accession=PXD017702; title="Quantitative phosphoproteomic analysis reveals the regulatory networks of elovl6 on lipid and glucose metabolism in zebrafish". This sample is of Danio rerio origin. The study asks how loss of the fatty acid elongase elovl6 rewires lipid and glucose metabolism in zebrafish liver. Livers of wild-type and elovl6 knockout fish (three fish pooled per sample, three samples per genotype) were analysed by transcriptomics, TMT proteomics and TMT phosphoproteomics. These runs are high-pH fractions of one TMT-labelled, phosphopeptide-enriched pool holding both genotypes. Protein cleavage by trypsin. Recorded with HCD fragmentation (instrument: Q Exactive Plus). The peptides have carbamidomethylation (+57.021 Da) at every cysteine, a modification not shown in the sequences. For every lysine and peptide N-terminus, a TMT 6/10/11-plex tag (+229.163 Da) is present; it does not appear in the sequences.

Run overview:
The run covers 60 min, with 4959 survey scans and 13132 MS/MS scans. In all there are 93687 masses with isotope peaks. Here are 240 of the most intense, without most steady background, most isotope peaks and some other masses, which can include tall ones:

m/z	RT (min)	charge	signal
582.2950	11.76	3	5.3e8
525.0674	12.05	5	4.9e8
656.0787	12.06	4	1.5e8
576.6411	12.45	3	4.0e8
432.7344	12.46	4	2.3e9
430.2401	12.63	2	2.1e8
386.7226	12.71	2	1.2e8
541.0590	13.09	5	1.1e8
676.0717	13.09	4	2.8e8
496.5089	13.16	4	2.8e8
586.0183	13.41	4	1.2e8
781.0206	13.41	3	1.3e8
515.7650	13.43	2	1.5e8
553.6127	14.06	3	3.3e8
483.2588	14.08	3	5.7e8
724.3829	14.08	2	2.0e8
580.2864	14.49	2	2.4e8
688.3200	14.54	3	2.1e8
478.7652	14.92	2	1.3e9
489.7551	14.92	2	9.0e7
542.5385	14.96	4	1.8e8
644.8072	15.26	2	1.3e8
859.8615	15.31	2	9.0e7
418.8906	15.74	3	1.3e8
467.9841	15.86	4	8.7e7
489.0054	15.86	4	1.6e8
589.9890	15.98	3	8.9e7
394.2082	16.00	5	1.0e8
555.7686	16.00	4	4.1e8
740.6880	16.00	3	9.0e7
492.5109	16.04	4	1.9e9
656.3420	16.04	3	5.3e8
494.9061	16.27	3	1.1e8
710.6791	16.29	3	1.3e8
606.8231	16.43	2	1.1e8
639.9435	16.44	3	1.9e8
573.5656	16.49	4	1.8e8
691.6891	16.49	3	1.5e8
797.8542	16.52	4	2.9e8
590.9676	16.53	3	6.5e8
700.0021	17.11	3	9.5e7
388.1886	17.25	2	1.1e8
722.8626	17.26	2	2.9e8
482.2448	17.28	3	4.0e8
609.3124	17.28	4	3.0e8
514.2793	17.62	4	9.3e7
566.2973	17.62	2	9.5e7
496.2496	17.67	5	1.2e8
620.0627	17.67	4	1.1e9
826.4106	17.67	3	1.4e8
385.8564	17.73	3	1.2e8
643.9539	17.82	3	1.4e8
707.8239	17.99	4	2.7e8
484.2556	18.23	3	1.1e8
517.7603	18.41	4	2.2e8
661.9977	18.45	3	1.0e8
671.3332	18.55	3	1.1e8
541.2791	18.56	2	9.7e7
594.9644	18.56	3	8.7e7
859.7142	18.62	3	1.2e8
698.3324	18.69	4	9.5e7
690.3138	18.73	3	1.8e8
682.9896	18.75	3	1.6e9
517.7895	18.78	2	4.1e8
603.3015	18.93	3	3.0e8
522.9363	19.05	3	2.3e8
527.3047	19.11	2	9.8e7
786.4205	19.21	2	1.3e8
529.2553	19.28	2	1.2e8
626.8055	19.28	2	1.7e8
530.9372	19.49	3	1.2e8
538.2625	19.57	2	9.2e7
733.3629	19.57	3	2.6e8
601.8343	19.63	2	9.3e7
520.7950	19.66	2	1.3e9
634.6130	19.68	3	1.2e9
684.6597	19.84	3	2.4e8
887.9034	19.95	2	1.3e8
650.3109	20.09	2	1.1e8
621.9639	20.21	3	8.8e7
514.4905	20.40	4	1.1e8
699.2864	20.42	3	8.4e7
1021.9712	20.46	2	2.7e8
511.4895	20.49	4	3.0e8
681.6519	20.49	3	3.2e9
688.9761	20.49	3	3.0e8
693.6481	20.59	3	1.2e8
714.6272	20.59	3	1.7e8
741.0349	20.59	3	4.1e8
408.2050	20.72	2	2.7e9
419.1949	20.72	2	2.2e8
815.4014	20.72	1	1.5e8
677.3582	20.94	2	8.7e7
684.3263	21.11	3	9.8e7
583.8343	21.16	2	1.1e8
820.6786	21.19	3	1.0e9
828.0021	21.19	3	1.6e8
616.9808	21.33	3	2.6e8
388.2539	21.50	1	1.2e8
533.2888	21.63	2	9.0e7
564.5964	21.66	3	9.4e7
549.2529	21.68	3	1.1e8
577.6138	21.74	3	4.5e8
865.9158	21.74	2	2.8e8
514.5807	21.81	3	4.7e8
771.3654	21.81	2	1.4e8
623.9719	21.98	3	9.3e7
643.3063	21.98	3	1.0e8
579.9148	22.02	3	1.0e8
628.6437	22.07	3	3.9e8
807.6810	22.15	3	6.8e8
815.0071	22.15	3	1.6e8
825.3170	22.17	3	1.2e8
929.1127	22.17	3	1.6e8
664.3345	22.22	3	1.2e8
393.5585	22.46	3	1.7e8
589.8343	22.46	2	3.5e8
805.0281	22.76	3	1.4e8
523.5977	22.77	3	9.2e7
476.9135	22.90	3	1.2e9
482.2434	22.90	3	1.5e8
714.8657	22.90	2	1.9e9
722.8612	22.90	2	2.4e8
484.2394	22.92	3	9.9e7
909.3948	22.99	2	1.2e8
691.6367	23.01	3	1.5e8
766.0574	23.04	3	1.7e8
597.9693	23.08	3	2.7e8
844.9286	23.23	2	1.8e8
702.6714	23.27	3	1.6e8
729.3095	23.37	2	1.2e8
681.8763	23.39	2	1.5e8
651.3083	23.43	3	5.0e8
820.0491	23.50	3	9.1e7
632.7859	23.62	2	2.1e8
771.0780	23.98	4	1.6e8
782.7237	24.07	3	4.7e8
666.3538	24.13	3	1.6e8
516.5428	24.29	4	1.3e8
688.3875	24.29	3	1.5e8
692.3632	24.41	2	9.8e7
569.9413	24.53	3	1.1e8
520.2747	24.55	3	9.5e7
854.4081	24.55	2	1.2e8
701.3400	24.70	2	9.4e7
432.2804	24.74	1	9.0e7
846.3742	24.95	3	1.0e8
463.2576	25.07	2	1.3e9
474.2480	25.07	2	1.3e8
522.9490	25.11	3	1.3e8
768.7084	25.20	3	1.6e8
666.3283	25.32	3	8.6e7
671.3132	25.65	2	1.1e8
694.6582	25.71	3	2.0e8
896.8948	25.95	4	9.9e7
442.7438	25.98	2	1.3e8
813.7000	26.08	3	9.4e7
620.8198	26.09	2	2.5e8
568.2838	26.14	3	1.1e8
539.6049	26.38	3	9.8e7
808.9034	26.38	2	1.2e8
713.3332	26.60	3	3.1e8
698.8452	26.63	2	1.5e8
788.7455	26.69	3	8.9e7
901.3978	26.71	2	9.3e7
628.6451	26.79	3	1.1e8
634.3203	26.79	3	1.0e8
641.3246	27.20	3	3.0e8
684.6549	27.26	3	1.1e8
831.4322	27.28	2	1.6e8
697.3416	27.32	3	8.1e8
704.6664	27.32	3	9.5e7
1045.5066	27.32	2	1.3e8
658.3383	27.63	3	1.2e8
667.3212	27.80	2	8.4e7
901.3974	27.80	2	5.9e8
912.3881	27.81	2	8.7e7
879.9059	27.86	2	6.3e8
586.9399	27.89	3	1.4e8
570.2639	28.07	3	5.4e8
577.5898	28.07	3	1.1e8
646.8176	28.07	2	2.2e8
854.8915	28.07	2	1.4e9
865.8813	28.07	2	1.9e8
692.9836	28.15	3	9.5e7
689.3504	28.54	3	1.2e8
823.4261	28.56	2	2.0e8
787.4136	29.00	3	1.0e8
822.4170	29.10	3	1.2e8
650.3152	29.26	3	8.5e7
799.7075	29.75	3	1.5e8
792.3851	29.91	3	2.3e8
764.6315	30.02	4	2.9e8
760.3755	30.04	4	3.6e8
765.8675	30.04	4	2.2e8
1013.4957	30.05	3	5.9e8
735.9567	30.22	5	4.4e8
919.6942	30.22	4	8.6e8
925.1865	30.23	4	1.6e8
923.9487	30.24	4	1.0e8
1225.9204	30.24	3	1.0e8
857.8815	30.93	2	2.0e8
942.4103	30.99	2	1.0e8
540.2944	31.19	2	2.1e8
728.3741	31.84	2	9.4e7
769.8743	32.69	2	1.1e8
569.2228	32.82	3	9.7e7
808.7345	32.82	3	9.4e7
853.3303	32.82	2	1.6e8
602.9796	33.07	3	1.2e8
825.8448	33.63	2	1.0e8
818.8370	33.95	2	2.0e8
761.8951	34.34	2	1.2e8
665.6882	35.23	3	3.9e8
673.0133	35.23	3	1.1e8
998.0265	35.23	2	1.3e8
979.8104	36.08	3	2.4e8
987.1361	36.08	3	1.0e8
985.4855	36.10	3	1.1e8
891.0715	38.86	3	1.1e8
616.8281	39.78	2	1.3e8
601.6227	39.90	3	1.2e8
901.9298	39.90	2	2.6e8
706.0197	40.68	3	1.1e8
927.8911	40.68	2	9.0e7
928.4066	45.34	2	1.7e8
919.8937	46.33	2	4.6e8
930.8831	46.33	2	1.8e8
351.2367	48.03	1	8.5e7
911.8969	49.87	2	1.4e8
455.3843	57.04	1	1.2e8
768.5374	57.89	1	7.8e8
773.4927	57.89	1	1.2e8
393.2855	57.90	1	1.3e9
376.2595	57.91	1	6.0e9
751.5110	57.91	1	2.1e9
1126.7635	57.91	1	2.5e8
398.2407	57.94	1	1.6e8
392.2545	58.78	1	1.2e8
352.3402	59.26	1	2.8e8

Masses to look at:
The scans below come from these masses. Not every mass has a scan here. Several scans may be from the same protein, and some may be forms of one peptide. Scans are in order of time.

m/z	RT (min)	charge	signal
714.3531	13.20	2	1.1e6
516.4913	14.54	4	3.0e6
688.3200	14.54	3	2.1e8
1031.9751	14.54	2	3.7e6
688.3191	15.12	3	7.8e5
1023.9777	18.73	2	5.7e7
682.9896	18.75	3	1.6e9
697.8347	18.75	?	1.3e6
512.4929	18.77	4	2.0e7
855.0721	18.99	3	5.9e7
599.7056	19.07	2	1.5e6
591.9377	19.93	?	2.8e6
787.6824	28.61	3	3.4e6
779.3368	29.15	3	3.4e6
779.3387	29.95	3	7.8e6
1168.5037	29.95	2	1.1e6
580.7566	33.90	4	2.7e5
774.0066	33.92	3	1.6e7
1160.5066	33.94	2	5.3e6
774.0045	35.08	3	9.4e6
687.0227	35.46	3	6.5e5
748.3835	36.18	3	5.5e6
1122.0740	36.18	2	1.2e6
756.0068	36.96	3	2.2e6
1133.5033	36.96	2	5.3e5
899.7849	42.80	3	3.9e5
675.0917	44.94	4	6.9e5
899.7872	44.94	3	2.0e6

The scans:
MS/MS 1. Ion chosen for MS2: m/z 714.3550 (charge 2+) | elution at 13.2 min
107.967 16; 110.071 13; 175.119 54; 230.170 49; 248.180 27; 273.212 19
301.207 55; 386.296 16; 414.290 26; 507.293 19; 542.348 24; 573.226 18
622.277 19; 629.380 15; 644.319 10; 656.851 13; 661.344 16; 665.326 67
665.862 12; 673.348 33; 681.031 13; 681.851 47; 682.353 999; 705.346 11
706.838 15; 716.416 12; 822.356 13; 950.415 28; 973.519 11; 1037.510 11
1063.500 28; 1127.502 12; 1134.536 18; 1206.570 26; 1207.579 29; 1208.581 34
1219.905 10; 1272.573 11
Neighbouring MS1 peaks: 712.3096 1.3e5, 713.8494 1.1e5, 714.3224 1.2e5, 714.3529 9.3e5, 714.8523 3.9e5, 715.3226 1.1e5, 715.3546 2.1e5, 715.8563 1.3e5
Match: AIQSSM[Oxidation]SSSER
Confidence in the match: 0.90
Source protein: Spectrin beta chain (sptbn2, A0AB32TRJ9)
Peak assignments:
* 175.119 = y(1)
* 230.170 = intact tag
* 273.212 = a(1)
* 301.207 = b(1)
* 386.296 = a(2)
* 414.290 = b(2)
* 542.348 = b(3)
* 629.380 = b(4)
* 682.353 = precursor-CH4SO²⁺
* 705.346 = precursor-H2O²⁺
* 716.416 = b(5)
* 822.356 = y(8)-CH4SO
* 950.415 = y(9)-CH4SO
* 973.519 = b(8)-CH4SO
* 1037.510 = b(8)
* 1063.500 = y(10)-CH4SO
* 1127.502 = y(10)

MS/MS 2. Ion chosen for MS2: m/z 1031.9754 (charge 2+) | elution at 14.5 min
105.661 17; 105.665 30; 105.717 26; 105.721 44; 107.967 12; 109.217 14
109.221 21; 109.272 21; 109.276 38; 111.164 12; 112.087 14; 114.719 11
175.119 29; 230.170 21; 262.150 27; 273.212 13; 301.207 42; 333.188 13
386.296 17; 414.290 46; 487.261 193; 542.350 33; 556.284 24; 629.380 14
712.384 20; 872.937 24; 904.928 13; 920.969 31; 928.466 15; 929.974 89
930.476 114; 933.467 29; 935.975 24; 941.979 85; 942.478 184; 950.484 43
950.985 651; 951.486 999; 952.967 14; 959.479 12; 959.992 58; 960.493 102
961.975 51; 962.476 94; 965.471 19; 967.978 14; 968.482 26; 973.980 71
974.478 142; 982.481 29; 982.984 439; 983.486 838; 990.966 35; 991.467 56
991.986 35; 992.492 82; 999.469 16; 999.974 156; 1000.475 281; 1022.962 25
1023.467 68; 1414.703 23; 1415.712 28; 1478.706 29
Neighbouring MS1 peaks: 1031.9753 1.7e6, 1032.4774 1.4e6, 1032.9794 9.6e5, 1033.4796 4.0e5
Compared with scan 1, this peptide measures about 635.24 Da heavier. Shared peaks include that scan's b(1), b(2), b(3), b(4) and y(1).
Match: AIQSSM[Oxidation]SSSERS[Phospho]PGASR
Confidence in the match: 0.95
Source protein: Spectrin beta chain (sptbn2, A0AB32TRJ9)
Peak assignments:
* 112.087 = immonium R-NH3
* 175.119 = y(1)
* 230.170 = intact tag
* 262.150 = y(2)
* 273.212 = a(1)
* 301.207 = b(1)
* 333.188 = y(3)
* 386.296 = a(2)
* 414.290 = b(2)
* 487.261 = y(5)
* 542.350 = b(3)
* 556.284 = y(6)-H3PO4
* 629.380 = b(4)
* 712.384 = y(7)-H3PO4
* 928.466 = y(9)-H3PO4
* 950.484 = b(7)
* 982.984 = precursor-H3PO4²⁺
* 983.486 = precursor-H3PO4²⁺ isotope
* 999.974 = precursor-CH4SO²⁺
* 1000.475 = precursor-CH4SO²⁺ isotope
* 1022.962 = precursor-H2O²⁺
* 1023.467 = precursor-NH3²⁺
* 1478.706 = b(12)-H3PO4

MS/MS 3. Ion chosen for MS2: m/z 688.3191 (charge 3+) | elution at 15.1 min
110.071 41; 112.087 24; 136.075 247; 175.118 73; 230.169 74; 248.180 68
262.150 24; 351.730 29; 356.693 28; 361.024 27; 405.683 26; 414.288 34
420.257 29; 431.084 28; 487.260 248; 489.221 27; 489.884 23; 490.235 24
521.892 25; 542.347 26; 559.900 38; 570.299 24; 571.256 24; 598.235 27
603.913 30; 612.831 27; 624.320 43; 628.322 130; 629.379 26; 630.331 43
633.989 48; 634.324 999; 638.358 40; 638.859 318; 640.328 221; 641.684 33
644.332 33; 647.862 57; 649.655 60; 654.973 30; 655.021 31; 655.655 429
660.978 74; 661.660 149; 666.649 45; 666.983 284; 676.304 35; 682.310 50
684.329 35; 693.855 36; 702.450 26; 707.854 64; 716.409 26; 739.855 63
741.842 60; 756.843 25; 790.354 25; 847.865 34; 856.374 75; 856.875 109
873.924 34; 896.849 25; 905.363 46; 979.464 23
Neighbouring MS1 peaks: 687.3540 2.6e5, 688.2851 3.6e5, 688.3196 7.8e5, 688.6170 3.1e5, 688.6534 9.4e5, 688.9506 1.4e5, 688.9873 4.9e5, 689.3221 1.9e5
Same neutral mass as scan 2, at another charge. The peaks in common include that scan's b(2), b(3), b(4), y(1), y(2) and y(5).
Match: AIQSSM[Oxidation]SSSERS[Phospho]PGASR
Confidence in the match: 0.95
Source protein: Spectrin beta chain (sptbn2, A0AB32TRJ9)
Peak assignments:
* 112.087 = immonium R-NH3
* 175.118 = y(1)
* 230.169 = intact tag
* 262.150 = y(2)
* 356.693 = y(7)-H3PO4²⁺
* 405.683 = y(7)²⁺
* 414.288 = b(2)
* 487.260 = y(5)
* 542.347 = b(3)
* 629.379 = b(4)
* 655.655 = precursor-H3PO4³⁺
* 666.983 = precursor-CH4SO³⁺
* 682.310 = precursor-H2O³⁺
* 716.409 = b(5)
* 739.855 = b(12)-H3PO4²⁺
* 856.875 = b(14)-H2O²⁺

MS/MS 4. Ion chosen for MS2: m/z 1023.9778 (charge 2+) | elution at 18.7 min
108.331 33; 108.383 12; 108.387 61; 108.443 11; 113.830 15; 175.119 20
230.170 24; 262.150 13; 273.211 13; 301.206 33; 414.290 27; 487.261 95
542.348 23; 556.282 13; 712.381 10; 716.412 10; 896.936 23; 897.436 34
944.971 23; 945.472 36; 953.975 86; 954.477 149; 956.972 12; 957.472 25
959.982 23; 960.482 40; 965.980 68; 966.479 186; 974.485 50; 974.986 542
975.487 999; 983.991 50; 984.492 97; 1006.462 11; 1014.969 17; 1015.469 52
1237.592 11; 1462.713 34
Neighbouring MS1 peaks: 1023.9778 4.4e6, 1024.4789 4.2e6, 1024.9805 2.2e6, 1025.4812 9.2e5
Compared with scan 3, this peptide measures about 15.99 Da lighter. Shared peaks include scan 3's b(2), b(3), b(5), y(1), y(2) and y(5).
Match: AIQSSMSSSERS[Phospho]PGASR
Confidence in the match: 0.98
Source protein: Spectrin beta chain (sptbn2, A0AB32TRJ9)
Peak assignments:
* 175.119 = y(1)
* 230.170 = intact tag
* 262.150 = y(2)
* 273.211 = a(1)
* 301.206 = b(1)
* 414.290 = b(2)
* 487.261 = y(5)
* 542.348 = b(3)
* 556.282 = y(6)-H3PO4
* 712.381 = y(7)-H3PO4
* 716.412 = b(5)
* 974.986 = precursor-H3PO4²⁺
* 975.487 = precursor-H3PO4²⁺ isotope
* 1014.969 = precursor-H2O²⁺
* 1015.469 = precursor-NH3²⁺
* 1237.592 = b(10)
* 1462.713 = b(12)-H3PO4

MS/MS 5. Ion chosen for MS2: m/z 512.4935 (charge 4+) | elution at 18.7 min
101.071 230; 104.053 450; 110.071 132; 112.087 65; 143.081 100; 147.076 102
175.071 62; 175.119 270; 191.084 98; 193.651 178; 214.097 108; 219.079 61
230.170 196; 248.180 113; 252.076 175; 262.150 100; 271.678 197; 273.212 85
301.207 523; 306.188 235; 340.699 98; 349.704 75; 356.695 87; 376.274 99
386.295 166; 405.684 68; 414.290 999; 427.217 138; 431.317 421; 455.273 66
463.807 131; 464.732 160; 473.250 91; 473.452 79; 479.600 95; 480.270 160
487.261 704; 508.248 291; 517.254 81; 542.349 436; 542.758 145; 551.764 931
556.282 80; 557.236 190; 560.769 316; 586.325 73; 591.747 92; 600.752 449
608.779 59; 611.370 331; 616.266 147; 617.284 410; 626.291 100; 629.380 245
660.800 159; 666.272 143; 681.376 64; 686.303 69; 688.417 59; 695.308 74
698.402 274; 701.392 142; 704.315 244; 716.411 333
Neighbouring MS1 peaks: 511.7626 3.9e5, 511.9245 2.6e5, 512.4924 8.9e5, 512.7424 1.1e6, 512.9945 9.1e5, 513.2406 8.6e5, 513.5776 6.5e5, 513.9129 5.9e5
The same neutral mass as scan 4, at another charge and at about the same time. Shared peaks include that scan's b(1), b(2), b(3), b(5), y(1), y(2) and y(5).
Match: AIQSSMSSSERS[Phospho]PGASR
Confidence in the match: 0.99
Source protein: Spectrin beta chain (sptbn2, A0AB32TRJ9)
Peak assignments:
* 101.071 = immonium Q
* 104.053 = immonium M
* 112.087 = immonium R-NH3
* 147.076 = internal-SS-CO
* 175.071 = internal-SS
* 175.119 = y(1)
* 191.084 = internal-SM-CO
* 219.079 = internal-SM
* 230.170 = intact tag
* 262.150 = y(2)
* 273.212 = a(1)
* 301.207 = b(1)
* 356.695 = y(7)-H3PO4²⁺
* 386.295 = a(2)
* 405.684 = y(7)²⁺
* 414.290 = b(2)
* 464.732 = y(9)-H3PO4²⁺
* 487.261 = y(5)
* 508.248 = y(10)-H3PO4²⁺
* 542.349 = b(3)
* 551.764 = y(11)-H3PO4²⁺
* 556.282 = y(6)-H3PO4
* 557.236 = y(10)²⁺
* 591.747 = y(11)-H2O²⁺
* 600.752 = y(11)²⁺
* 611.370 = b(4)-H2O
* 617.284 = y(12)-H3PO4²⁺
* 629.380 = b(4)
* 660.800 = y(13)-H3PO4²⁺
* 666.272 = y(12)²⁺
* 688.417 = a(5)
* 698.402 = b(5)-H2O
* 704.315 = y(14)-H3PO4²⁺
* 716.411 = b(5)

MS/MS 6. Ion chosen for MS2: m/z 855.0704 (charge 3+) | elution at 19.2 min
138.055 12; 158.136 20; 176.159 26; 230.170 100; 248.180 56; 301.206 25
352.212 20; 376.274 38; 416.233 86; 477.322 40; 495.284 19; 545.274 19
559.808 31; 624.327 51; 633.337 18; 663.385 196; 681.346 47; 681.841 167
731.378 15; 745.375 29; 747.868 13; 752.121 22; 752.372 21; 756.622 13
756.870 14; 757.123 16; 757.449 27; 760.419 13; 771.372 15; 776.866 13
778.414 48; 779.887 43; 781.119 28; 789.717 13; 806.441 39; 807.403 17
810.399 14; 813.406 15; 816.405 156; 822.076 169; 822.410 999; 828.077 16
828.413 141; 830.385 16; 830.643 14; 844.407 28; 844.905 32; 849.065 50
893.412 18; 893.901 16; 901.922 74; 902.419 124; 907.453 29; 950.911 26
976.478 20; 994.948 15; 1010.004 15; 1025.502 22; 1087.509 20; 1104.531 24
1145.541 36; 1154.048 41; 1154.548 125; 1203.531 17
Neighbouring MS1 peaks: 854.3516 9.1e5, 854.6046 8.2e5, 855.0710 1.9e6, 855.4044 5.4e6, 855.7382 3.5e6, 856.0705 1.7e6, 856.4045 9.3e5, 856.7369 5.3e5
Match: unknown

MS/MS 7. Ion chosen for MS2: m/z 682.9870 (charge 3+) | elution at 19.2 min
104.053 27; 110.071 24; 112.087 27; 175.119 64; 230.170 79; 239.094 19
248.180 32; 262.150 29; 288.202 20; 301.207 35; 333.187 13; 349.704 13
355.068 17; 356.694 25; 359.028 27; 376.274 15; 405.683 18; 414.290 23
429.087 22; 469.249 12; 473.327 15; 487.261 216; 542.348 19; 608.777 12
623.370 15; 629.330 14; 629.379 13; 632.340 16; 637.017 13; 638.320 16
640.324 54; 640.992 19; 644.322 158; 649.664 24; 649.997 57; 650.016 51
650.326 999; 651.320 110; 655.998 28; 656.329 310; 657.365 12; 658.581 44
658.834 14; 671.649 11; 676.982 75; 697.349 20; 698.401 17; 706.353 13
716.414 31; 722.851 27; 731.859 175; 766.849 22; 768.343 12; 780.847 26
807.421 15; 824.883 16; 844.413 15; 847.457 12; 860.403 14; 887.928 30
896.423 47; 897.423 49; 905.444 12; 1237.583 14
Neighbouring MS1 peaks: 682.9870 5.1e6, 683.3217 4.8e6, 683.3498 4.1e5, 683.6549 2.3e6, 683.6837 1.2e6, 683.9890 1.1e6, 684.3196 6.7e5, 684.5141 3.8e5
The same neutral mass as scan 4, at another charge. The peaks in common include that scan's b(1), b(2), b(3), b(5), b(10), y(1), y(2) and y(5).
Match: AIQSSMSSSERS[Phospho]PGASR
Confidence in the match: 0.99
Source protein: Spectrin beta chain (sptbn2, A0AB32TRJ9)
Peak assignments:
* 104.053 = immonium M
* 112.087 = immonium R-NH3
* 175.119 = y(1)
* 230.170 = intact tag
* 262.150 = y(2)
* 301.207 = b(1)
* 333.187 = y(3)
* 356.694 = y(7)-H3PO4²⁺
* 405.683 = y(7)²⁺
* 414.290 = b(2)
* 469.249 = y(5)-H2O
* 487.261 = y(5)
* 542.348 = b(3)
* 629.379 = b(4)
* 650.326 = precursor-H3PO4³⁺
* 676.982 = precursor-H2O³⁺
* 697.349 = b(11)²⁺
* 698.401 = b(5)-H2O
* 716.414 = b(5)
* 731.859 = b(12)-H3PO4²⁺
* 768.343 = y(15)-H3PO4²⁺
* 780.847 = b(12)²⁺
* 824.883 = y(16)-H3PO4²⁺
* 844.413 = b(15)-H3PO4²⁺
* 847.457 = b(6)
* 887.928 = b(16)-H3PO4²⁺
* 1237.583 = b(10)

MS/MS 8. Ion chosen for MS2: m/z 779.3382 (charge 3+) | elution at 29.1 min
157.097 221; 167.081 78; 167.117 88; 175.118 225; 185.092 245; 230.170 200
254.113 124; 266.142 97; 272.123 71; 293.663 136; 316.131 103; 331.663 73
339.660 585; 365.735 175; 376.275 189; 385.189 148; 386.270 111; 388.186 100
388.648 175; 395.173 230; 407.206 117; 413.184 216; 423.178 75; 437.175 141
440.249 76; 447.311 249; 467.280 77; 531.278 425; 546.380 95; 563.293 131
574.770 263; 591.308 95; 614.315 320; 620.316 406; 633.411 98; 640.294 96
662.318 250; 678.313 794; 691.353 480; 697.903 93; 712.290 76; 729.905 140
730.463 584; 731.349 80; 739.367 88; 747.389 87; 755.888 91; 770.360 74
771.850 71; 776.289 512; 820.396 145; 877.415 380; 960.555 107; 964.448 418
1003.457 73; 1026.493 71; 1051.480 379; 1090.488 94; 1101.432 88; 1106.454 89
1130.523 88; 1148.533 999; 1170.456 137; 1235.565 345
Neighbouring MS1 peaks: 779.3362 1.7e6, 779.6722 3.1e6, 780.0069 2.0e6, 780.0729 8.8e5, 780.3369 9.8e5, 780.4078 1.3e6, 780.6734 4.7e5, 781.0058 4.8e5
Match: AM[Oxidation]T[Phospho]M[Oxidation]PPMSPSSGEAGGVTMR
Confidence in the match: 0.99
Source protein: Spectrin beta chain (sptbn2, A0AB32TRJ9)
Peak assignments:
* 157.097 = internal-GV
* 167.081 = internal-SP-H2O
* 175.118 = y(1)
* 185.092 = internal-SP
* 230.170 = intact tag
* 254.113 = internal-SPS-H2O
* 272.123 = internal-SPS
* 316.131 = internal-PMS
* 407.206 = y(3)
* 413.184 = internal-PPMS
* 531.278 = b(3)-H3PO4
* 563.293 = y(5)
* 574.770 = y(12)²⁺
* 620.316 = y(6)
* 678.313 = b(4)-H3PO4
* 691.353 = y(7)
* 712.290 = b(4)-CH4SO
* 771.850 = y(16)-H2O²⁺
* 776.289 = b(4)
* 820.396 = y(8)
* 877.415 = y(9)
* 964.448 = y(10)
* 1003.457 = b(7)-H3PO4
* 1051.480 = y(11)
* 1090.488 = b(8)-H3PO4
* 1101.432 = b(7)
* 1130.523 = y(12)-H2O
* 1148.533 = y(12)
* 1170.456 = b(8)-H2O
* 1235.565 = y(13)

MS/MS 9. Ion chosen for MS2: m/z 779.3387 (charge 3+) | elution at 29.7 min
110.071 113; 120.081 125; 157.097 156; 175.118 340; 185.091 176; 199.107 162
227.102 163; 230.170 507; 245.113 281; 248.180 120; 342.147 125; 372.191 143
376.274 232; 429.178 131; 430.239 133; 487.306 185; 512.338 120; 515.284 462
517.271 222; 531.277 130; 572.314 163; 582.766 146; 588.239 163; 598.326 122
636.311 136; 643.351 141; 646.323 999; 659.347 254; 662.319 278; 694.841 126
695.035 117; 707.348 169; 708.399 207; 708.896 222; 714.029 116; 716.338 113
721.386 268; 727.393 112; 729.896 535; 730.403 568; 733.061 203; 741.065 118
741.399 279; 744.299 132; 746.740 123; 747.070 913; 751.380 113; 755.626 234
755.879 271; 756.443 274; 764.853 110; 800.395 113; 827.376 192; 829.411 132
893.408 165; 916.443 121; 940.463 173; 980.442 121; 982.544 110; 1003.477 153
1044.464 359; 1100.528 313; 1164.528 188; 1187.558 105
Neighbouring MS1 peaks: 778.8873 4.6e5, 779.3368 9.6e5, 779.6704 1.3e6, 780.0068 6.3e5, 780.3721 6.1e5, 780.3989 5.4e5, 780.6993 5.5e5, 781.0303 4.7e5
Match: AMT[Phospho]MPPM[Oxidation]SPSSGEAGGVTM[Oxidation]R
Confidence in the match: 0.90
Source protein: Spectrin beta chain (sptbn2, A0AB32TRJ9)
Peak assignments:
* 175.118 = y(1)
* 230.170 = intact tag
* 342.147 = internal-PPM[Oxidation]
* 429.178 = internal-PPM[Oxidation]S
* 515.284 = b(3)-H3PO4
* 572.314 = y(6)-CH4SO
* 582.766 = y(12)²⁺
* 636.311 = y(6)
* 643.351 = y(7)-CH4SO
* 646.323 = b(4)-H3PO4
* 707.348 = y(7)
* 744.299 = b(4)
* 829.411 = y(9)-CH4SO
* 893.408 = y(9)
* 916.443 = y(10)-CH4SO
* 980.442 = y(10)
* 1003.477 = y(11)-CH4SO
* 1100.528 = y(12)-CH4SO
* 1164.528 = y(12)
* 1187.558 = y(13)-CH4SO

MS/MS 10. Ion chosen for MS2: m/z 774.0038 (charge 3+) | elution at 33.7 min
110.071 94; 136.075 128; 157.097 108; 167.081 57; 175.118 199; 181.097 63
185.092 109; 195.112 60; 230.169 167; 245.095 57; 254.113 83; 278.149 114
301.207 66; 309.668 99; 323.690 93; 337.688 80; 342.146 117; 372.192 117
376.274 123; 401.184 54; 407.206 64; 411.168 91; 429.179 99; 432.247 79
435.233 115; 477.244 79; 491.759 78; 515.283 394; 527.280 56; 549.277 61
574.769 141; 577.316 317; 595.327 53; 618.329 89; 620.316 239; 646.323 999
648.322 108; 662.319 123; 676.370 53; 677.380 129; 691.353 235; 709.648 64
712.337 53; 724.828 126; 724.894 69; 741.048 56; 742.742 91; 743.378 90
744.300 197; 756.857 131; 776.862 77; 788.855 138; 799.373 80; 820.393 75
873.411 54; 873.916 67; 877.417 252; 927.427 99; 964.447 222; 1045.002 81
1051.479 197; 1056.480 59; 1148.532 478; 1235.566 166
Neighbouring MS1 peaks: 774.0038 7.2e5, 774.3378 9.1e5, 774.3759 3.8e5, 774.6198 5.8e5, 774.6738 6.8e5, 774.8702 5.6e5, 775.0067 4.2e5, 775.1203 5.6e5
Compared with scan 8, this peptide measures about 16.00 Da lighter. Shared peaks include that scan's y(7), y(8), y(9), y(10), y(11), y(12), y(12)²⁺ and y(13).
Match: AMT[Phospho]MPPM[Oxidation]SPSSGEAGGVTMR
Confidence in the match: 0.99
Source protein: Spectrin beta chain (sptbn2, A0AB32TRJ9)
Peak assignments:
* 157.097 = internal-GV
* 167.081 = internal-SP-H2O
* 175.118 = y(1)
* 185.092 = internal-SP
* 195.112 = internal-PP
* 230.169 = intact tag
* 245.095 = internal-PM[Oxidation]
* 301.207 = b(1)
* 342.146 = internal-PPM[Oxidation]
* 407.206 = y(3)
* 429.179 = internal-PPM[Oxidation]S
* 432.247 = b(2)
* 515.283 = b(3)-H3PO4
* 574.769 = y(12)²⁺
* 620.316 = y(6)
* 646.323 = b(4)-H3PO4
* 691.353 = y(7)
* 743.378 = b(5)-H3PO4
* 744.300 = b(4)
* 756.857 = y(16)-CH4SO²⁺
* 788.855 = y(16)²⁺
* 820.393 = y(8)
* 877.417 = y(9)
* 964.447 = y(10)
* 1051.479 = y(11)
* 1148.532 = y(12)
* 1235.566 = y(13)

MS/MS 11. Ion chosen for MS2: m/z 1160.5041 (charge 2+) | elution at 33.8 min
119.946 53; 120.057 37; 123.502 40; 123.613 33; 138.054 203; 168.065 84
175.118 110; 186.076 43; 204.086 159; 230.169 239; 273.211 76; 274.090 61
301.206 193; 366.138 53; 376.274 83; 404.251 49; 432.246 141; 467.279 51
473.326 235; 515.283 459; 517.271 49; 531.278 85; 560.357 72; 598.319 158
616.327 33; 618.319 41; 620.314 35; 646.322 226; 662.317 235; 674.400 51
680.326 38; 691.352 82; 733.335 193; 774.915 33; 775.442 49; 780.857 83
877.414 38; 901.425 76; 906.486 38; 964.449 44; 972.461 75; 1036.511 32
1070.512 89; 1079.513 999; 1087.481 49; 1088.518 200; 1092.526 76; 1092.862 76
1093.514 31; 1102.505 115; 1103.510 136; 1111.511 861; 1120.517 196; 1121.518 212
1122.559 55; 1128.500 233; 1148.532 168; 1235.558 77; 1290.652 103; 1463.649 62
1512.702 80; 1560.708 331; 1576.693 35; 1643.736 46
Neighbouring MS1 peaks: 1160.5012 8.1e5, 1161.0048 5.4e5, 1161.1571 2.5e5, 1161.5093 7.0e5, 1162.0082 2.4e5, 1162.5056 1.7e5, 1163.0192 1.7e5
The same neutral mass as scan 10, at another charge and at about the same time. A modification may sit on another residue here, which would move the fragments between the two sites. The peaks in common include scan 10's b(2), y(1), y(6), y(7), y(9), y(10), y(12) and y(13).
Match: AMT[Phospho]M[Oxidation]PPMSPSSGEAGGVTMR
Confidence in the match: 0.98
Source protein: Spectrin beta chain (sptbn2, A0AB32TRJ9)
Peak assignments:
* 175.118 = y(1)
* 230.169 = intact tag
* 273.211 = a(1)
* 301.206 = b(1)
* 404.251 = a(2)
* 432.246 = b(2)
* 515.283 = b(3)-H3PO4
* 620.314 = y(6)
* 662.317 = b(4)-H3PO4
* 691.352 = y(7)
* 780.857 = y(16)²⁺
* 877.414 = y(9)
* 964.449 = y(10)
* 1111.511 = precursor-H3PO4²⁺
* 1128.500 = precursor-CH4SO²⁺
* 1148.532 = y(12)
* 1235.558 = y(13)
* 1463.649 = y(15)
* 1560.708 = y(16)
* 1643.736 = y(17)-CH4SO

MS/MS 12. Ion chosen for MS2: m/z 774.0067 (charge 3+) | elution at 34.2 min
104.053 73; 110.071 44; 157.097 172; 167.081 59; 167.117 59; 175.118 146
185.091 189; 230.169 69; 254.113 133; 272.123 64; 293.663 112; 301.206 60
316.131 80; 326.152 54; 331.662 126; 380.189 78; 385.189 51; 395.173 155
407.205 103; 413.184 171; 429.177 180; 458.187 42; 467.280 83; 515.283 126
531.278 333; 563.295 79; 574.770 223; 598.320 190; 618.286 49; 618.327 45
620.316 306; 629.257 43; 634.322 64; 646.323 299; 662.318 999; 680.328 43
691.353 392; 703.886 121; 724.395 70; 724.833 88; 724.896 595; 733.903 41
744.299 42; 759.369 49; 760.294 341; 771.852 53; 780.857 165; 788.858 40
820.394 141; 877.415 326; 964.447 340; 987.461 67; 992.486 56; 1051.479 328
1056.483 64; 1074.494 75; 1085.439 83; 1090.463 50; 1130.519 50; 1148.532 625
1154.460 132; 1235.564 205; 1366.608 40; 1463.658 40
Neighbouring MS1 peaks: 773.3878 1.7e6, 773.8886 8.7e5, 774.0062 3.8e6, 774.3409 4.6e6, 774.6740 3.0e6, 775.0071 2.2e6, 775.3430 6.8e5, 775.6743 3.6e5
The same neutral mass as scan 11, at another charge and at about the same time. A modification may sit on another residue here, which would move the fragments between the two sites. Shared peaks include scan 11's y(6), y(7), y(9), y(10), y(12), y(13), y(15) and y(16)²⁺.
Match: AM[Oxidation]T[Phospho]MPPMSPSSGEAGGVTMR
Confidence in the match: 0.90
Alternative assignments: AMT[Phospho]M[Oxidation]PPMSPSSGEAGGVTMR (confidence 0.10)
Source protein: Spectrin beta chain (sptbn2, A0AB32TRJ9)
Peak assignments, taking the likeliest candidate:
* 104.053 = immonium M
* 157.097 = internal-GV
* 167.081 = internal-SP-H2O
* 175.118 = y(1)
* 185.091 = internal-SP
* 230.169 = intact tag
* 254.113 = internal-SPS-H2O
* 272.123 = internal-SPS
* 301.206 = b(1)
* 316.131 = internal-PMS
* 326.152 = internal-MPP
* 407.205 = y(3)
* 413.184 = internal-PPMS
* 458.187 = internal-PSSGE
* 531.278 = b(3)-H3PO4
* 563.295 = y(5)
* 574.770 = y(12)²⁺
* 618.286 = y(13)²⁺
* 620.316 = y(6)
* 629.257 = b(3)
* 662.318 = b(4)-H3PO4
* 691.353 = y(7)
* 759.369 = b(5)-H3PO4
* 760.294 = b(4)
* 771.852 = y(16)-H2O²⁺
* 780.857 = y(16)²⁺
* 820.394 = y(8)
* 877.415 = y(9)
* 964.447 = y(10)
* 987.461 = b(7)-H3PO4
* 1051.479 = y(11)
* 1074.494 = b(8)-H3PO4
* 1085.439 = b(7)
* 1130.519 = y(12)-H2O
* 1148.532 = y(12)
* 1154.460 = b(8)-H2O
* 1235.564 = y(13)
* 1366.608 = y(14)
* 1463.658 = y(15)

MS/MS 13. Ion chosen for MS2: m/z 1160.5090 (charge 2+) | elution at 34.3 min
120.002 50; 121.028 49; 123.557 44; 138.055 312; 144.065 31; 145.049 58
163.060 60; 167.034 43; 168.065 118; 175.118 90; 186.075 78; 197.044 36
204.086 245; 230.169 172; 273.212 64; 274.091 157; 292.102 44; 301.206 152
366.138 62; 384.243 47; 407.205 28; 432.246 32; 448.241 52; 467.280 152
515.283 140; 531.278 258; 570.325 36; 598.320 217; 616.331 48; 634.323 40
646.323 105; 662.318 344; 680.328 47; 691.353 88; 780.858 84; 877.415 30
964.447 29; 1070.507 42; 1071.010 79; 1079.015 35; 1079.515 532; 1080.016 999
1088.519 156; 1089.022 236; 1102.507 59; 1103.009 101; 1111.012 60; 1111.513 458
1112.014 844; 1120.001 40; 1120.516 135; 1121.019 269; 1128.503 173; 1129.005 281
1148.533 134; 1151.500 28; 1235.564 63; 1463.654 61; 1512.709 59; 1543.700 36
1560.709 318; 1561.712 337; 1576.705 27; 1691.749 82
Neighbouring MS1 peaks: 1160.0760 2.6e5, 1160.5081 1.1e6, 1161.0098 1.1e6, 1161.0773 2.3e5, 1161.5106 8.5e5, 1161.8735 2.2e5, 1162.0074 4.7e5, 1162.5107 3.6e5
Same neutral mass as scan 12, at another charge and at about the same time. Recurring here: that scan's y(3), y(7), y(9), y(10), y(12), y(13), y(15) and y(16)²⁺.
Match: AM[Oxidation]T[Phospho]MPPMSPSSGEAGGVTMR
Confidence in the match: 0.90
Alternative assignments: AMT[Phospho]M[Oxidation]PPMSPSSGEAGGVTMR (confidence 0.10)
Source protein: Spectrin beta chain (sptbn2, A0AB32TRJ9)
Peak assignments, taking the likeliest candidate:
* 175.118 = y(1)
* 230.169 = intact tag
* 273.212 = a(1)
* 301.206 = b(1)
* 384.243 = b(2)-CH4SO
* 407.205 = y(3)
* 448.241 = b(2)
* 531.278 = b(3)-H3PO4
* 662.318 = b(4)-H3PO4
* 691.353 = y(7)
* 780.858 = y(16)²⁺
* 877.415 = y(9)
* 964.447 = y(10)
* 1111.513 = precursor-H3PO4²⁺
* 1112.014 = precursor-H3PO4²⁺ isotope
* 1128.503 = precursor-CH4SO²⁺
* 1129.005 = precursor-CH4SO²⁺ isotope
* 1148.533 = y(12)
* 1151.500 = precursor-H2O²⁺
* 1235.564 = y(13)
* 1463.654 = y(15)
* 1560.709 = y(16)
* 1561.712 = y(16) isotope
* 1691.749 = y(17)

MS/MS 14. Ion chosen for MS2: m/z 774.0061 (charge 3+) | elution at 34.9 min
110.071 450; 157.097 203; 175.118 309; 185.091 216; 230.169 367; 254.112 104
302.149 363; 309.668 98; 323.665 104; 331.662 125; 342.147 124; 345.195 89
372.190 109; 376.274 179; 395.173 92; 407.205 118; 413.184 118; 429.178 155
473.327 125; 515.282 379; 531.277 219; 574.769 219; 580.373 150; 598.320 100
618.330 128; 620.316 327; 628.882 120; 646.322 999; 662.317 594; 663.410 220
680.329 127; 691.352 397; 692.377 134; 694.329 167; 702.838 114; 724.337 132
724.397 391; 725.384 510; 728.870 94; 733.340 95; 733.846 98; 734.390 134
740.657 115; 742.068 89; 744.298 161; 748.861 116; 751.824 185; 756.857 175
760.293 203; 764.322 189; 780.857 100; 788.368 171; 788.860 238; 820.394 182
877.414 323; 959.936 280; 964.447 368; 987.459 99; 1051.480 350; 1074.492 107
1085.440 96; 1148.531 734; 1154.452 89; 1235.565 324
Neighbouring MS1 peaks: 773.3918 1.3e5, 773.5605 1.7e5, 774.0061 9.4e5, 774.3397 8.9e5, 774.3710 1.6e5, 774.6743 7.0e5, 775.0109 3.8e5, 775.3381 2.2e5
The same precursor as scan 12. A modification may sit on another residue here, which would move the fragments between the two sites. The peaks in common include that scan's y(8), y(9), y(10), y(11), y(12), y(12)²⁺, y(13) and y(16)²⁺.
Match: AMT[Phospho]M[Oxidation]PPMSPSSGEAGGVTMR
Confidence in the match: 0.55
Alternative assignments: AM[Oxidation]T[Phospho]MPPMSPSSGEAGGVTMR (confidence 0.30); AMT[Phospho]MPPM[Oxidation]SPSSGEAGGVTMR (confidence 0.15)
Source protein: Spectrin beta chain (sptbn2, A0AB32TRJ9)
Peak assignments, taking the likeliest candidate:
* 157.097 = internal-GV
* 175.118 = y(1)
* 185.091 = internal-SP
* 230.169 = intact tag
* 302.149 = y(6)-NH3²⁺
* 342.147 = internal-M[Oxidation]PP
* 407.205 = y(3)
* 413.184 = internal-PPMS
* 515.282 = b(3)-H3PO4
* 574.769 = y(12)²⁺
* 620.316 = y(6)
* 662.317 = b(4)-H3PO4
* 691.352 = y(7)
* 760.293 = b(4)
* 780.857 = y(16)²⁺
* 820.394 = y(8)
* 877.414 = y(9)
* 964.447 = y(10)
* 987.459 = b(7)-H3PO4
* 1051.480 = y(11)
* 1074.492 = b(8)-H3PO4
* 1085.440 = b(7)
* 1148.531 = y(12)
* 1154.452 = b(8)-H2O
* 1235.565 = y(13)

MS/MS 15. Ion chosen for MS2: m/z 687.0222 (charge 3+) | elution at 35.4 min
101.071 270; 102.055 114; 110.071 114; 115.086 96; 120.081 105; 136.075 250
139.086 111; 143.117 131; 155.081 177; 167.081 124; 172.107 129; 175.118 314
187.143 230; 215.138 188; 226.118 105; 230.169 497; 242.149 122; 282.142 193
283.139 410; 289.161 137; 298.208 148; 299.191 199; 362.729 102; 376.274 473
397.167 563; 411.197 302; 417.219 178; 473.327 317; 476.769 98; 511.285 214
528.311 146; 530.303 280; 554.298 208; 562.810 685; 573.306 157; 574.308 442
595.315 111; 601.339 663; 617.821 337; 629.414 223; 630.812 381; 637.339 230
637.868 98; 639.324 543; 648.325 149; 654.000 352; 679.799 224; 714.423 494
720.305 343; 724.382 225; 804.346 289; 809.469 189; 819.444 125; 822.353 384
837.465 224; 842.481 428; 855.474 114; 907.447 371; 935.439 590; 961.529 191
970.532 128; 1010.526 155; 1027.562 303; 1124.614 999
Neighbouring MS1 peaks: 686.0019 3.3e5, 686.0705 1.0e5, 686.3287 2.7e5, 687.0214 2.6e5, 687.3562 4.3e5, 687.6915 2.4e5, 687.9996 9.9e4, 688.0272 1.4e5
Match: S[Phospho]PPSSGIPGQQLALQNR
Confidence in the match: 0.95
Source protein: Uncharacterized protein ankrd24 isoform X1 (ankrd24, A0A8M9PSG1)
Peak assignments:
* 101.071 = immonium Q
* 155.081 = internal-PG
* 175.118 = y(1)
* 230.169 = intact tag
* 242.149 = internal-QL
* 282.142 = internal-PPS
* 283.139 = internal-PGQ
* 289.161 = y(2)
* 397.167 = b(1)
* 411.197 = internal-PGQQ
* 417.219 = y(3)
* 530.303 = y(4)
* 554.298 = y(10)-NH3²⁺
* 562.810 = y(10)²⁺
* 595.315 = internal-PGQQLA
* 601.339 = y(5)
* 714.423 = y(6)
* 724.382 = b(6)-H3PO4
* 804.346 = b(6)-H2O
* 822.353 = b(6)
* 837.465 = b(7)-H3PO4
* 842.481 = y(7)
* 907.447 = a(7)
* 935.439 = b(7)
* 970.532 = y(8)
* 1010.526 = y(9)-NH3
* 1027.562 = y(9)
* 1124.614 = y(10)

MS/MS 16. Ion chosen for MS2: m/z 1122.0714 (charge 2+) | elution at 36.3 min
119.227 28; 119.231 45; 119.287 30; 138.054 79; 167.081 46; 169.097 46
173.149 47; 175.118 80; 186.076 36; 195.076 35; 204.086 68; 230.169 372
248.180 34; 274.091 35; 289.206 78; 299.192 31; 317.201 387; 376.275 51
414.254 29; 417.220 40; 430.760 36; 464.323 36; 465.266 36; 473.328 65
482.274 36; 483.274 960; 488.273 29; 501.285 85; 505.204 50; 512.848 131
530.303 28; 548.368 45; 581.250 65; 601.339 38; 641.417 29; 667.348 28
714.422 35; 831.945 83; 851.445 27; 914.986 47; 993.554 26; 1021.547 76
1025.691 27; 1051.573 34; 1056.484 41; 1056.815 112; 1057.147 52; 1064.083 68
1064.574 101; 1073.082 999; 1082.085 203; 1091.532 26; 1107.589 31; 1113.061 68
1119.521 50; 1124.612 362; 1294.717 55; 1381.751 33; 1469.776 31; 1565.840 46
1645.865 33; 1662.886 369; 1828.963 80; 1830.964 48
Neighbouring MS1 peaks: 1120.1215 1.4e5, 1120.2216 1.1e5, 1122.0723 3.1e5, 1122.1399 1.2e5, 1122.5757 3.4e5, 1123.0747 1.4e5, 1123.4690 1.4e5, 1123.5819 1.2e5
Compared with scan 15, this peptide measures about 184.08 Da heavier. Shared peaks include scan 15's y(1), y(3), y(4), y(5), y(6) and y(10). Shifted by that mass: that scan's b(1) to 581.250 (b(3) here), b(7) to 1119.521 (b(9) here).
Match: SPS[Phospho]PPSSGIPGQQLALQNR
Confidence in the match: 0.99
Source protein: Uncharacterized protein ankrd24 isoform X1 (ankrd24, A0A8M9PSG1)
Peak assignments:
* 175.118 = y(1)
* 230.169 = intact tag
* 289.206 = a(1)
* 317.201 = b(1)
* 414.254 = b(2)
* 417.220 = y(3)
* 483.274 = b(3)-H3PO4
* 530.303 = y(4)
* 581.250 = b(3)
* 601.339 = y(5)
* 714.422 = y(6)
* 831.945 = y(16)²⁺
* 851.445 = b(7)-H3PO4
* 914.986 = y(18)-H3PO4²⁺
* 1021.547 = b(9)-H3PO4
* 1073.082 = precursor-H3PO4²⁺
* 1091.532 = a(9)
* 1107.589 = y(10)-NH3
* 1113.061 = precursor-H2O²⁺
* 1119.521 = b(9)
* 1124.612 = y(10)
* 1294.717 = y(12)
* 1381.751 = y(13)
* 1565.840 = y(15)
* 1645.865 = y(16)-NH3
* 1662.886 = y(16)
* 1828.963 = y(18)-H3PO4

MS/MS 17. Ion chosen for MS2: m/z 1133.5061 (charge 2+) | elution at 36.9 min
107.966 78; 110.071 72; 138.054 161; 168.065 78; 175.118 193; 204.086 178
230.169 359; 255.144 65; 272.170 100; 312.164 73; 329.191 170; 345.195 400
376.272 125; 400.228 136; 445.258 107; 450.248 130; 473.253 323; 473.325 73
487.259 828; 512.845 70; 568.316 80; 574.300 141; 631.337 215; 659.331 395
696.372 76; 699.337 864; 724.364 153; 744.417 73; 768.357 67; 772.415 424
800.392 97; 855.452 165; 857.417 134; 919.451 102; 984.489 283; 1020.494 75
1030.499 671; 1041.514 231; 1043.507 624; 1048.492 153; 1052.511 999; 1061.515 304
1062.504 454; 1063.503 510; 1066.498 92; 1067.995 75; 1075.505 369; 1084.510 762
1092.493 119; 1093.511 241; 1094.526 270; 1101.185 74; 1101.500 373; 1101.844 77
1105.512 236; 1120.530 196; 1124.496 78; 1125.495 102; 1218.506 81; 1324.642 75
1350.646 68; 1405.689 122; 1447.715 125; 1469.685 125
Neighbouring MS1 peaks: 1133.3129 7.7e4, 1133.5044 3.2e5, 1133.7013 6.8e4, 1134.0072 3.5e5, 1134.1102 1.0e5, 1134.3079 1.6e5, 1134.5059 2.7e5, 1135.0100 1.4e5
Match: DQWLM[Oxidation]EGPPTS[Phospho]PDSAGPR
Confidence in the match: 0.98
Source protein: Paralemmin-3 (palm3, A1A5V2)
Peak assignments:
* 175.118 = y(1)
* 230.169 = intact tag
* 255.144 = y(2)-NH3
* 272.170 = y(2)
* 312.164 = y(3)-NH3
* 329.191 = y(3)
* 345.195 = b(1)
* 400.228 = y(4)
* 445.258 = a(2)
* 473.253 = b(2)
* 487.259 = y(5)
* 631.337 = a(3)
* 659.331 = b(3)
* 699.337 = y(7)
* 744.417 = a(4)
* 768.357 = y(8)-H3PO4
* 772.415 = b(4)
* 855.452 = b(5)-CH4SO
* 919.451 = b(5)
* 984.489 = b(6)-CH4SO
* 1020.494 = a(6)
* 1041.514 = b(7)-CH4SO
* 1048.492 = b(6)
* 1063.503 = y(11)-H3PO4
* 1084.510 = precursor-H3PO4²⁺
* 1101.500 = precursor-CH4SO²⁺
* 1105.512 = b(7)
* 1120.530 = y(12)-H3PO4
* 1124.496 = precursor-H2O²⁺
* 1218.506 = y(12)
* 1469.685 = b(11)-H3PO4

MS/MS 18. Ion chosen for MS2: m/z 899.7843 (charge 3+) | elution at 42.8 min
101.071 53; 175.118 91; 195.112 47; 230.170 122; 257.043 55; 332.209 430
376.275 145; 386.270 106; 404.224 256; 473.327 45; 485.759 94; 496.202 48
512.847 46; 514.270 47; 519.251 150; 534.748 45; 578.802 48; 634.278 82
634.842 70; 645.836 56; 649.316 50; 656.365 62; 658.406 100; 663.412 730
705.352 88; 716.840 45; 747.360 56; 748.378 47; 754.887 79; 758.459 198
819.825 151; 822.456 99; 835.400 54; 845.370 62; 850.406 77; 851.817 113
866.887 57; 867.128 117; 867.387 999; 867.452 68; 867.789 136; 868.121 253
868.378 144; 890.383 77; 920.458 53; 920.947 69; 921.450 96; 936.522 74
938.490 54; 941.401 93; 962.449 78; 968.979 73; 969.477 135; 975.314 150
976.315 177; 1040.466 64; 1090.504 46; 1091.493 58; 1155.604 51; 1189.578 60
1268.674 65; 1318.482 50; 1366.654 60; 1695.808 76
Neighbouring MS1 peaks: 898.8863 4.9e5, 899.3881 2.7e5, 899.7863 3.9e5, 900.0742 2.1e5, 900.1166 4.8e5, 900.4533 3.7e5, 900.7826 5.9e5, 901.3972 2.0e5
Match: RPPT[Phospho]PPPVEEVVQSEINDSAAR
Confidence in the match: 0.90
Source protein: Spectrin beta chain (sptbn2, A0AB32TRJ9)
Peak assignments:
* 101.071 = immonium Q
* 175.118 = y(1)
* 230.170 = intact tag
* 332.209 = b(4)-H3PO4²⁺
* 386.270 = b(1)
* 404.224 = y(4)
* 519.251 = y(5)
* 649.316 = internal-PPPVEE
* 656.365 = b(10)-H3PO4²⁺
* 663.412 = b(4)-H3PO4
* 705.352 = b(10)²⁺
* 754.887 = b(11)²⁺
* 867.128 = precursor-H3PO4³⁺
* 920.458 = y(17)²⁺
* 962.449 = y(9)
* 968.979 = y(18)²⁺
* 969.477 = y(18)²⁺ isotope
* 1090.504 = y(10)
* 1189.578 = y(11)

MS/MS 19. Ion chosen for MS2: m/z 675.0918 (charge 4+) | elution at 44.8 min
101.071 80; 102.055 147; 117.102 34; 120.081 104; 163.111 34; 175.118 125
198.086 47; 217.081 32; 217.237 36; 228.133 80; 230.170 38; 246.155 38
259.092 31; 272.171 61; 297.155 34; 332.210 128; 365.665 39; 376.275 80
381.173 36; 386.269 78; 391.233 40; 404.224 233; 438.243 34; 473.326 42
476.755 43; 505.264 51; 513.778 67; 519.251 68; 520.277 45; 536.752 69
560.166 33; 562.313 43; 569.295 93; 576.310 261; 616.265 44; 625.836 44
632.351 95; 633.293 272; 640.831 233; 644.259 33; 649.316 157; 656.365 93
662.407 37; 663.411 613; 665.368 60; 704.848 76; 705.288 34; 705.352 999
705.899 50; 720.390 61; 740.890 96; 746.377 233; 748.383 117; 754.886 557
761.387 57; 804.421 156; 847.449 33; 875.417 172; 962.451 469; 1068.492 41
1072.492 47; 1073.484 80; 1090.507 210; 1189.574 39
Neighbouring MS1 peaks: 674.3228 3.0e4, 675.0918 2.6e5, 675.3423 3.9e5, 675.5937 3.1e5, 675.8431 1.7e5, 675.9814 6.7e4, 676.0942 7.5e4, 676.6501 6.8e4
The same neutral mass as scan 18, at another charge, but 2 min later. Shared peaks include that scan's b(10)²⁺, b(11)²⁺, y(1), y(4), y(5), y(9), y(10) and y(11).
Match: RPPT[Phospho]PPPVEEVVQSEINDSAAR
Confidence in the match: 0.99
Source protein: Spectrin beta chain (sptbn2, A0AB32TRJ9)
Peak assignments:
* 101.071 = immonium Q
* 102.055 = immonium E
* 175.118 = y(1)
* 217.081 = internal-SE
* 228.133 = internal-VQ
* 230.170 = intact tag
* 246.155 = y(2)
* 259.092 = internal-EE
* 332.210 = b(4)-H3PO4²⁺
* 386.269 = b(1)
* 391.233 = internal-PPPV
* 404.224 = y(4)
* 519.251 = y(5)
* 520.277 = internal-PPPVE
* 536.752 = y(10)-H2O²⁺
* 576.310 = b(8)²⁺
* 616.265 = y(6)-NH3
* 633.293 = y(6)
* 640.831 = b(9)²⁺
* 649.316 = internal-PPPVEE
* 656.365 = b(10)-H3PO4²⁺
* 663.411 = b(4)-H3PO4
* 705.352 = b(10)²⁺
* 705.899 = b(11)-H3PO4²⁺
* 746.377 = y(7)
* 754.886 = b(11)²⁺
* 761.387 = b(4)
* 804.421 = b(12)²⁺
* 875.417 = y(8)
* 962.451 = y(9)
* 1072.492 = y(10)-H2O
* 1073.484 = y(10)-NH3
* 1090.507 = y(10)
* 1189.574 = y(11)

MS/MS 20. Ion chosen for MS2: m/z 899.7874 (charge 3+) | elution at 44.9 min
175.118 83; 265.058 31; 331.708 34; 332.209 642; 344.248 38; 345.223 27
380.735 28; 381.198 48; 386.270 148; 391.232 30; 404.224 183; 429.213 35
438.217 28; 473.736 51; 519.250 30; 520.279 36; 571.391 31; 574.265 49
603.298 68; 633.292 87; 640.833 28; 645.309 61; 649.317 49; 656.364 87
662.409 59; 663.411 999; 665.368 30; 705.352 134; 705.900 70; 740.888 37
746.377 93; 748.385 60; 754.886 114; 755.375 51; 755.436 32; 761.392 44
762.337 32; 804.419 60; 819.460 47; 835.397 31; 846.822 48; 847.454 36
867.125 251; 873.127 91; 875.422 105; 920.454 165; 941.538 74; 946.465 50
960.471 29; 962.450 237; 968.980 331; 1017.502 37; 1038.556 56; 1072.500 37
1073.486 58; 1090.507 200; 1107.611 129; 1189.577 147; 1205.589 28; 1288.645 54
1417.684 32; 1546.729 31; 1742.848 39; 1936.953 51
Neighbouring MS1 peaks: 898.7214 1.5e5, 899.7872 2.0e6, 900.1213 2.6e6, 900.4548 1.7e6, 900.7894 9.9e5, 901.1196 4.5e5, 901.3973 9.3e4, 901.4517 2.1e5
The same neutral mass as scan 19, in a different charge state and at about the same time. The peaks in common include that scan's y(4), y(5), y(6), y(7), y(8), y(9), y(10) and y(11).
Match: RPPT[Phospho]PPPVEEVVQSEINDSAAR
Confidence in the match: 0.99
Source protein: Spectrin beta chain (sptbn2, A0AB32TRJ9)
Peak assignments:
* 175.118 = y(1)
* 332.209 = b(4)-H3PO4²⁺
* 380.735 = b(5)-H3PO4²⁺
* 381.198 = b(4)²⁺
* 386.270 = b(1)
* 391.232 = internal-PPPV
* 404.224 = y(4)
* 438.217 = y(8)²⁺
* 519.250 = y(5)
* 633.292 = y(6)
* 640.833 = b(9)²⁺
* 649.317 = internal-PPPVEE
* 656.364 = b(10)-H3PO4²⁺
* 663.411 = b(4)-H3PO4
* 705.352 = b(10)²⁺
* 705.900 = b(11)-H3PO4²⁺
* 746.377 = y(7)
* 754.886 = b(11)²⁺
* 755.436 = b(12)-H3PO4²⁺
* 761.392 = b(4)
* 804.419 = b(12)²⁺
* 819.460 = b(13)-H3PO4²⁺
* 867.125 = precursor-H3PO4³⁺
* 875.422 = y(8)
* 920.454 = y(17)²⁺
* 960.471 = y(18)-NH3²⁺
* 962.450 = y(9)
* 968.980 = y(18)²⁺
* 1072.500 = y(10)-H2O
* 1073.486 = y(10)-NH3
* 1090.507 = y(10)
* 1189.577 = y(11)
* 1288.645 = y(12)
* 1417.684 = y(13)
* 1546.729 = y(14)
* 1742.848 = y(16)
* 1936.953 = y(18)

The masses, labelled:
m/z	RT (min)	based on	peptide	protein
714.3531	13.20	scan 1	AIQSSM[Oxidation]SSSER	sptbn2
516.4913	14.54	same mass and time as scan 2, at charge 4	AIQSSM[Oxidation]SSSERS[Phospho]PGASR	sptbn2
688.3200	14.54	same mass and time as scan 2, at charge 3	AIQSSM[Oxidation]SSSERS[Phospho]PGASR	sptbn2
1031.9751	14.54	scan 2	AIQSSM[Oxidation]SSSERS[Phospho]PGASR	sptbn2
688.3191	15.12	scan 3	AIQSSM[Oxidation]SSSERS[Phospho]PGASR	sptbn2
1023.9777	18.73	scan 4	AIQSSMSSSERS[Phospho]PGASR	sptbn2
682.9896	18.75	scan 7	AIQSSMSSSERS[Phospho]PGASR	sptbn2
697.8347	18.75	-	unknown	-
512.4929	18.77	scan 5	AIQSSMSSSERS[Phospho]PGASR	sptbn2
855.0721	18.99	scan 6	unknown	-
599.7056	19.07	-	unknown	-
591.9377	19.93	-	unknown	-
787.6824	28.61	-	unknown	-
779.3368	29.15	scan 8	AM[Oxidation]T[Phospho]M[Oxidation]PPMSPSSGEAGGVTMR	sptbn2
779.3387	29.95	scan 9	AMT[Phospho]MPPM[Oxidation]SPSSGEAGGVTM[Oxidation]R	sptbn2
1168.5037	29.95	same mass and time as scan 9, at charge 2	AMT[Phospho]MPPM[Oxidation]SPSSGEAGGVTM[Oxidation]R	sptbn2
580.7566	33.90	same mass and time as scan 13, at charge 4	AM[Oxidation]T[Phospho]MPPMSPSSGEAGGVTMR (site uncertain)	sptbn2
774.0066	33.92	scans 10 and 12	AMT[Phospho]MPPM[Oxidation]SPSSGEAGGVTMR	sptbn2
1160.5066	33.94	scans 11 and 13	AMT[Phospho]M[Oxidation]PPMSPSSGEAGGVTMR	sptbn2
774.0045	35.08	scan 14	AMT[Phospho]M[Oxidation]PPMSPSSGEAGGVTMR (site uncertain)	sptbn2
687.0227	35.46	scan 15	S[Phospho]PPSSGIPGQQLALQNR	ankrd24
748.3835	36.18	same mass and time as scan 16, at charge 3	SPS[Phospho]PPSSGIPGQQLALQNR	ankrd24
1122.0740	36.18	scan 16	SPS[Phospho]PPSSGIPGQQLALQNR	ankrd24
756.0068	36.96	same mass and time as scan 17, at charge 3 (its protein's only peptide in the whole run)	DQWLM[Oxidation]EGPPTS[Phospho]PDSAGPR	palm3 (rests on one peptide)
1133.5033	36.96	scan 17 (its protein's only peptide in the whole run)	DQWLM[Oxidation]EGPPTS[Phospho]PDSAGPR	palm3 (rests on one peptide)
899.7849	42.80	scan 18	RPPT[Phospho]PPPVEEVVQSEINDSAAR	sptbn2
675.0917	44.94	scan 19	RPPT[Phospho]PPPVEEVVQSEINDSAAR	sptbn2
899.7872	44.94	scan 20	RPPT[Phospho]PPPVEEVVQSEINDSAAR	sptbn2

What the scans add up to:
- Scans 1, 2, 3, 4, 5, 7, 8, 9, 10, 11, 12, 13, 14, 18, 19 and 20: 4 peptides of Spectrin beta chain (sptbn2, A0AB32TRJ9). These scans cover residues 2107-2128, 2338-2354 and 2359-2378 of its 2398 residues.
- Scans 15 and 16: 2 peptides of Uncharacterized protein ankrd24 isoform X1 (ankrd24, A0A8M9PSG1). These scans cover residues 1036-1054 of its 1108 residues.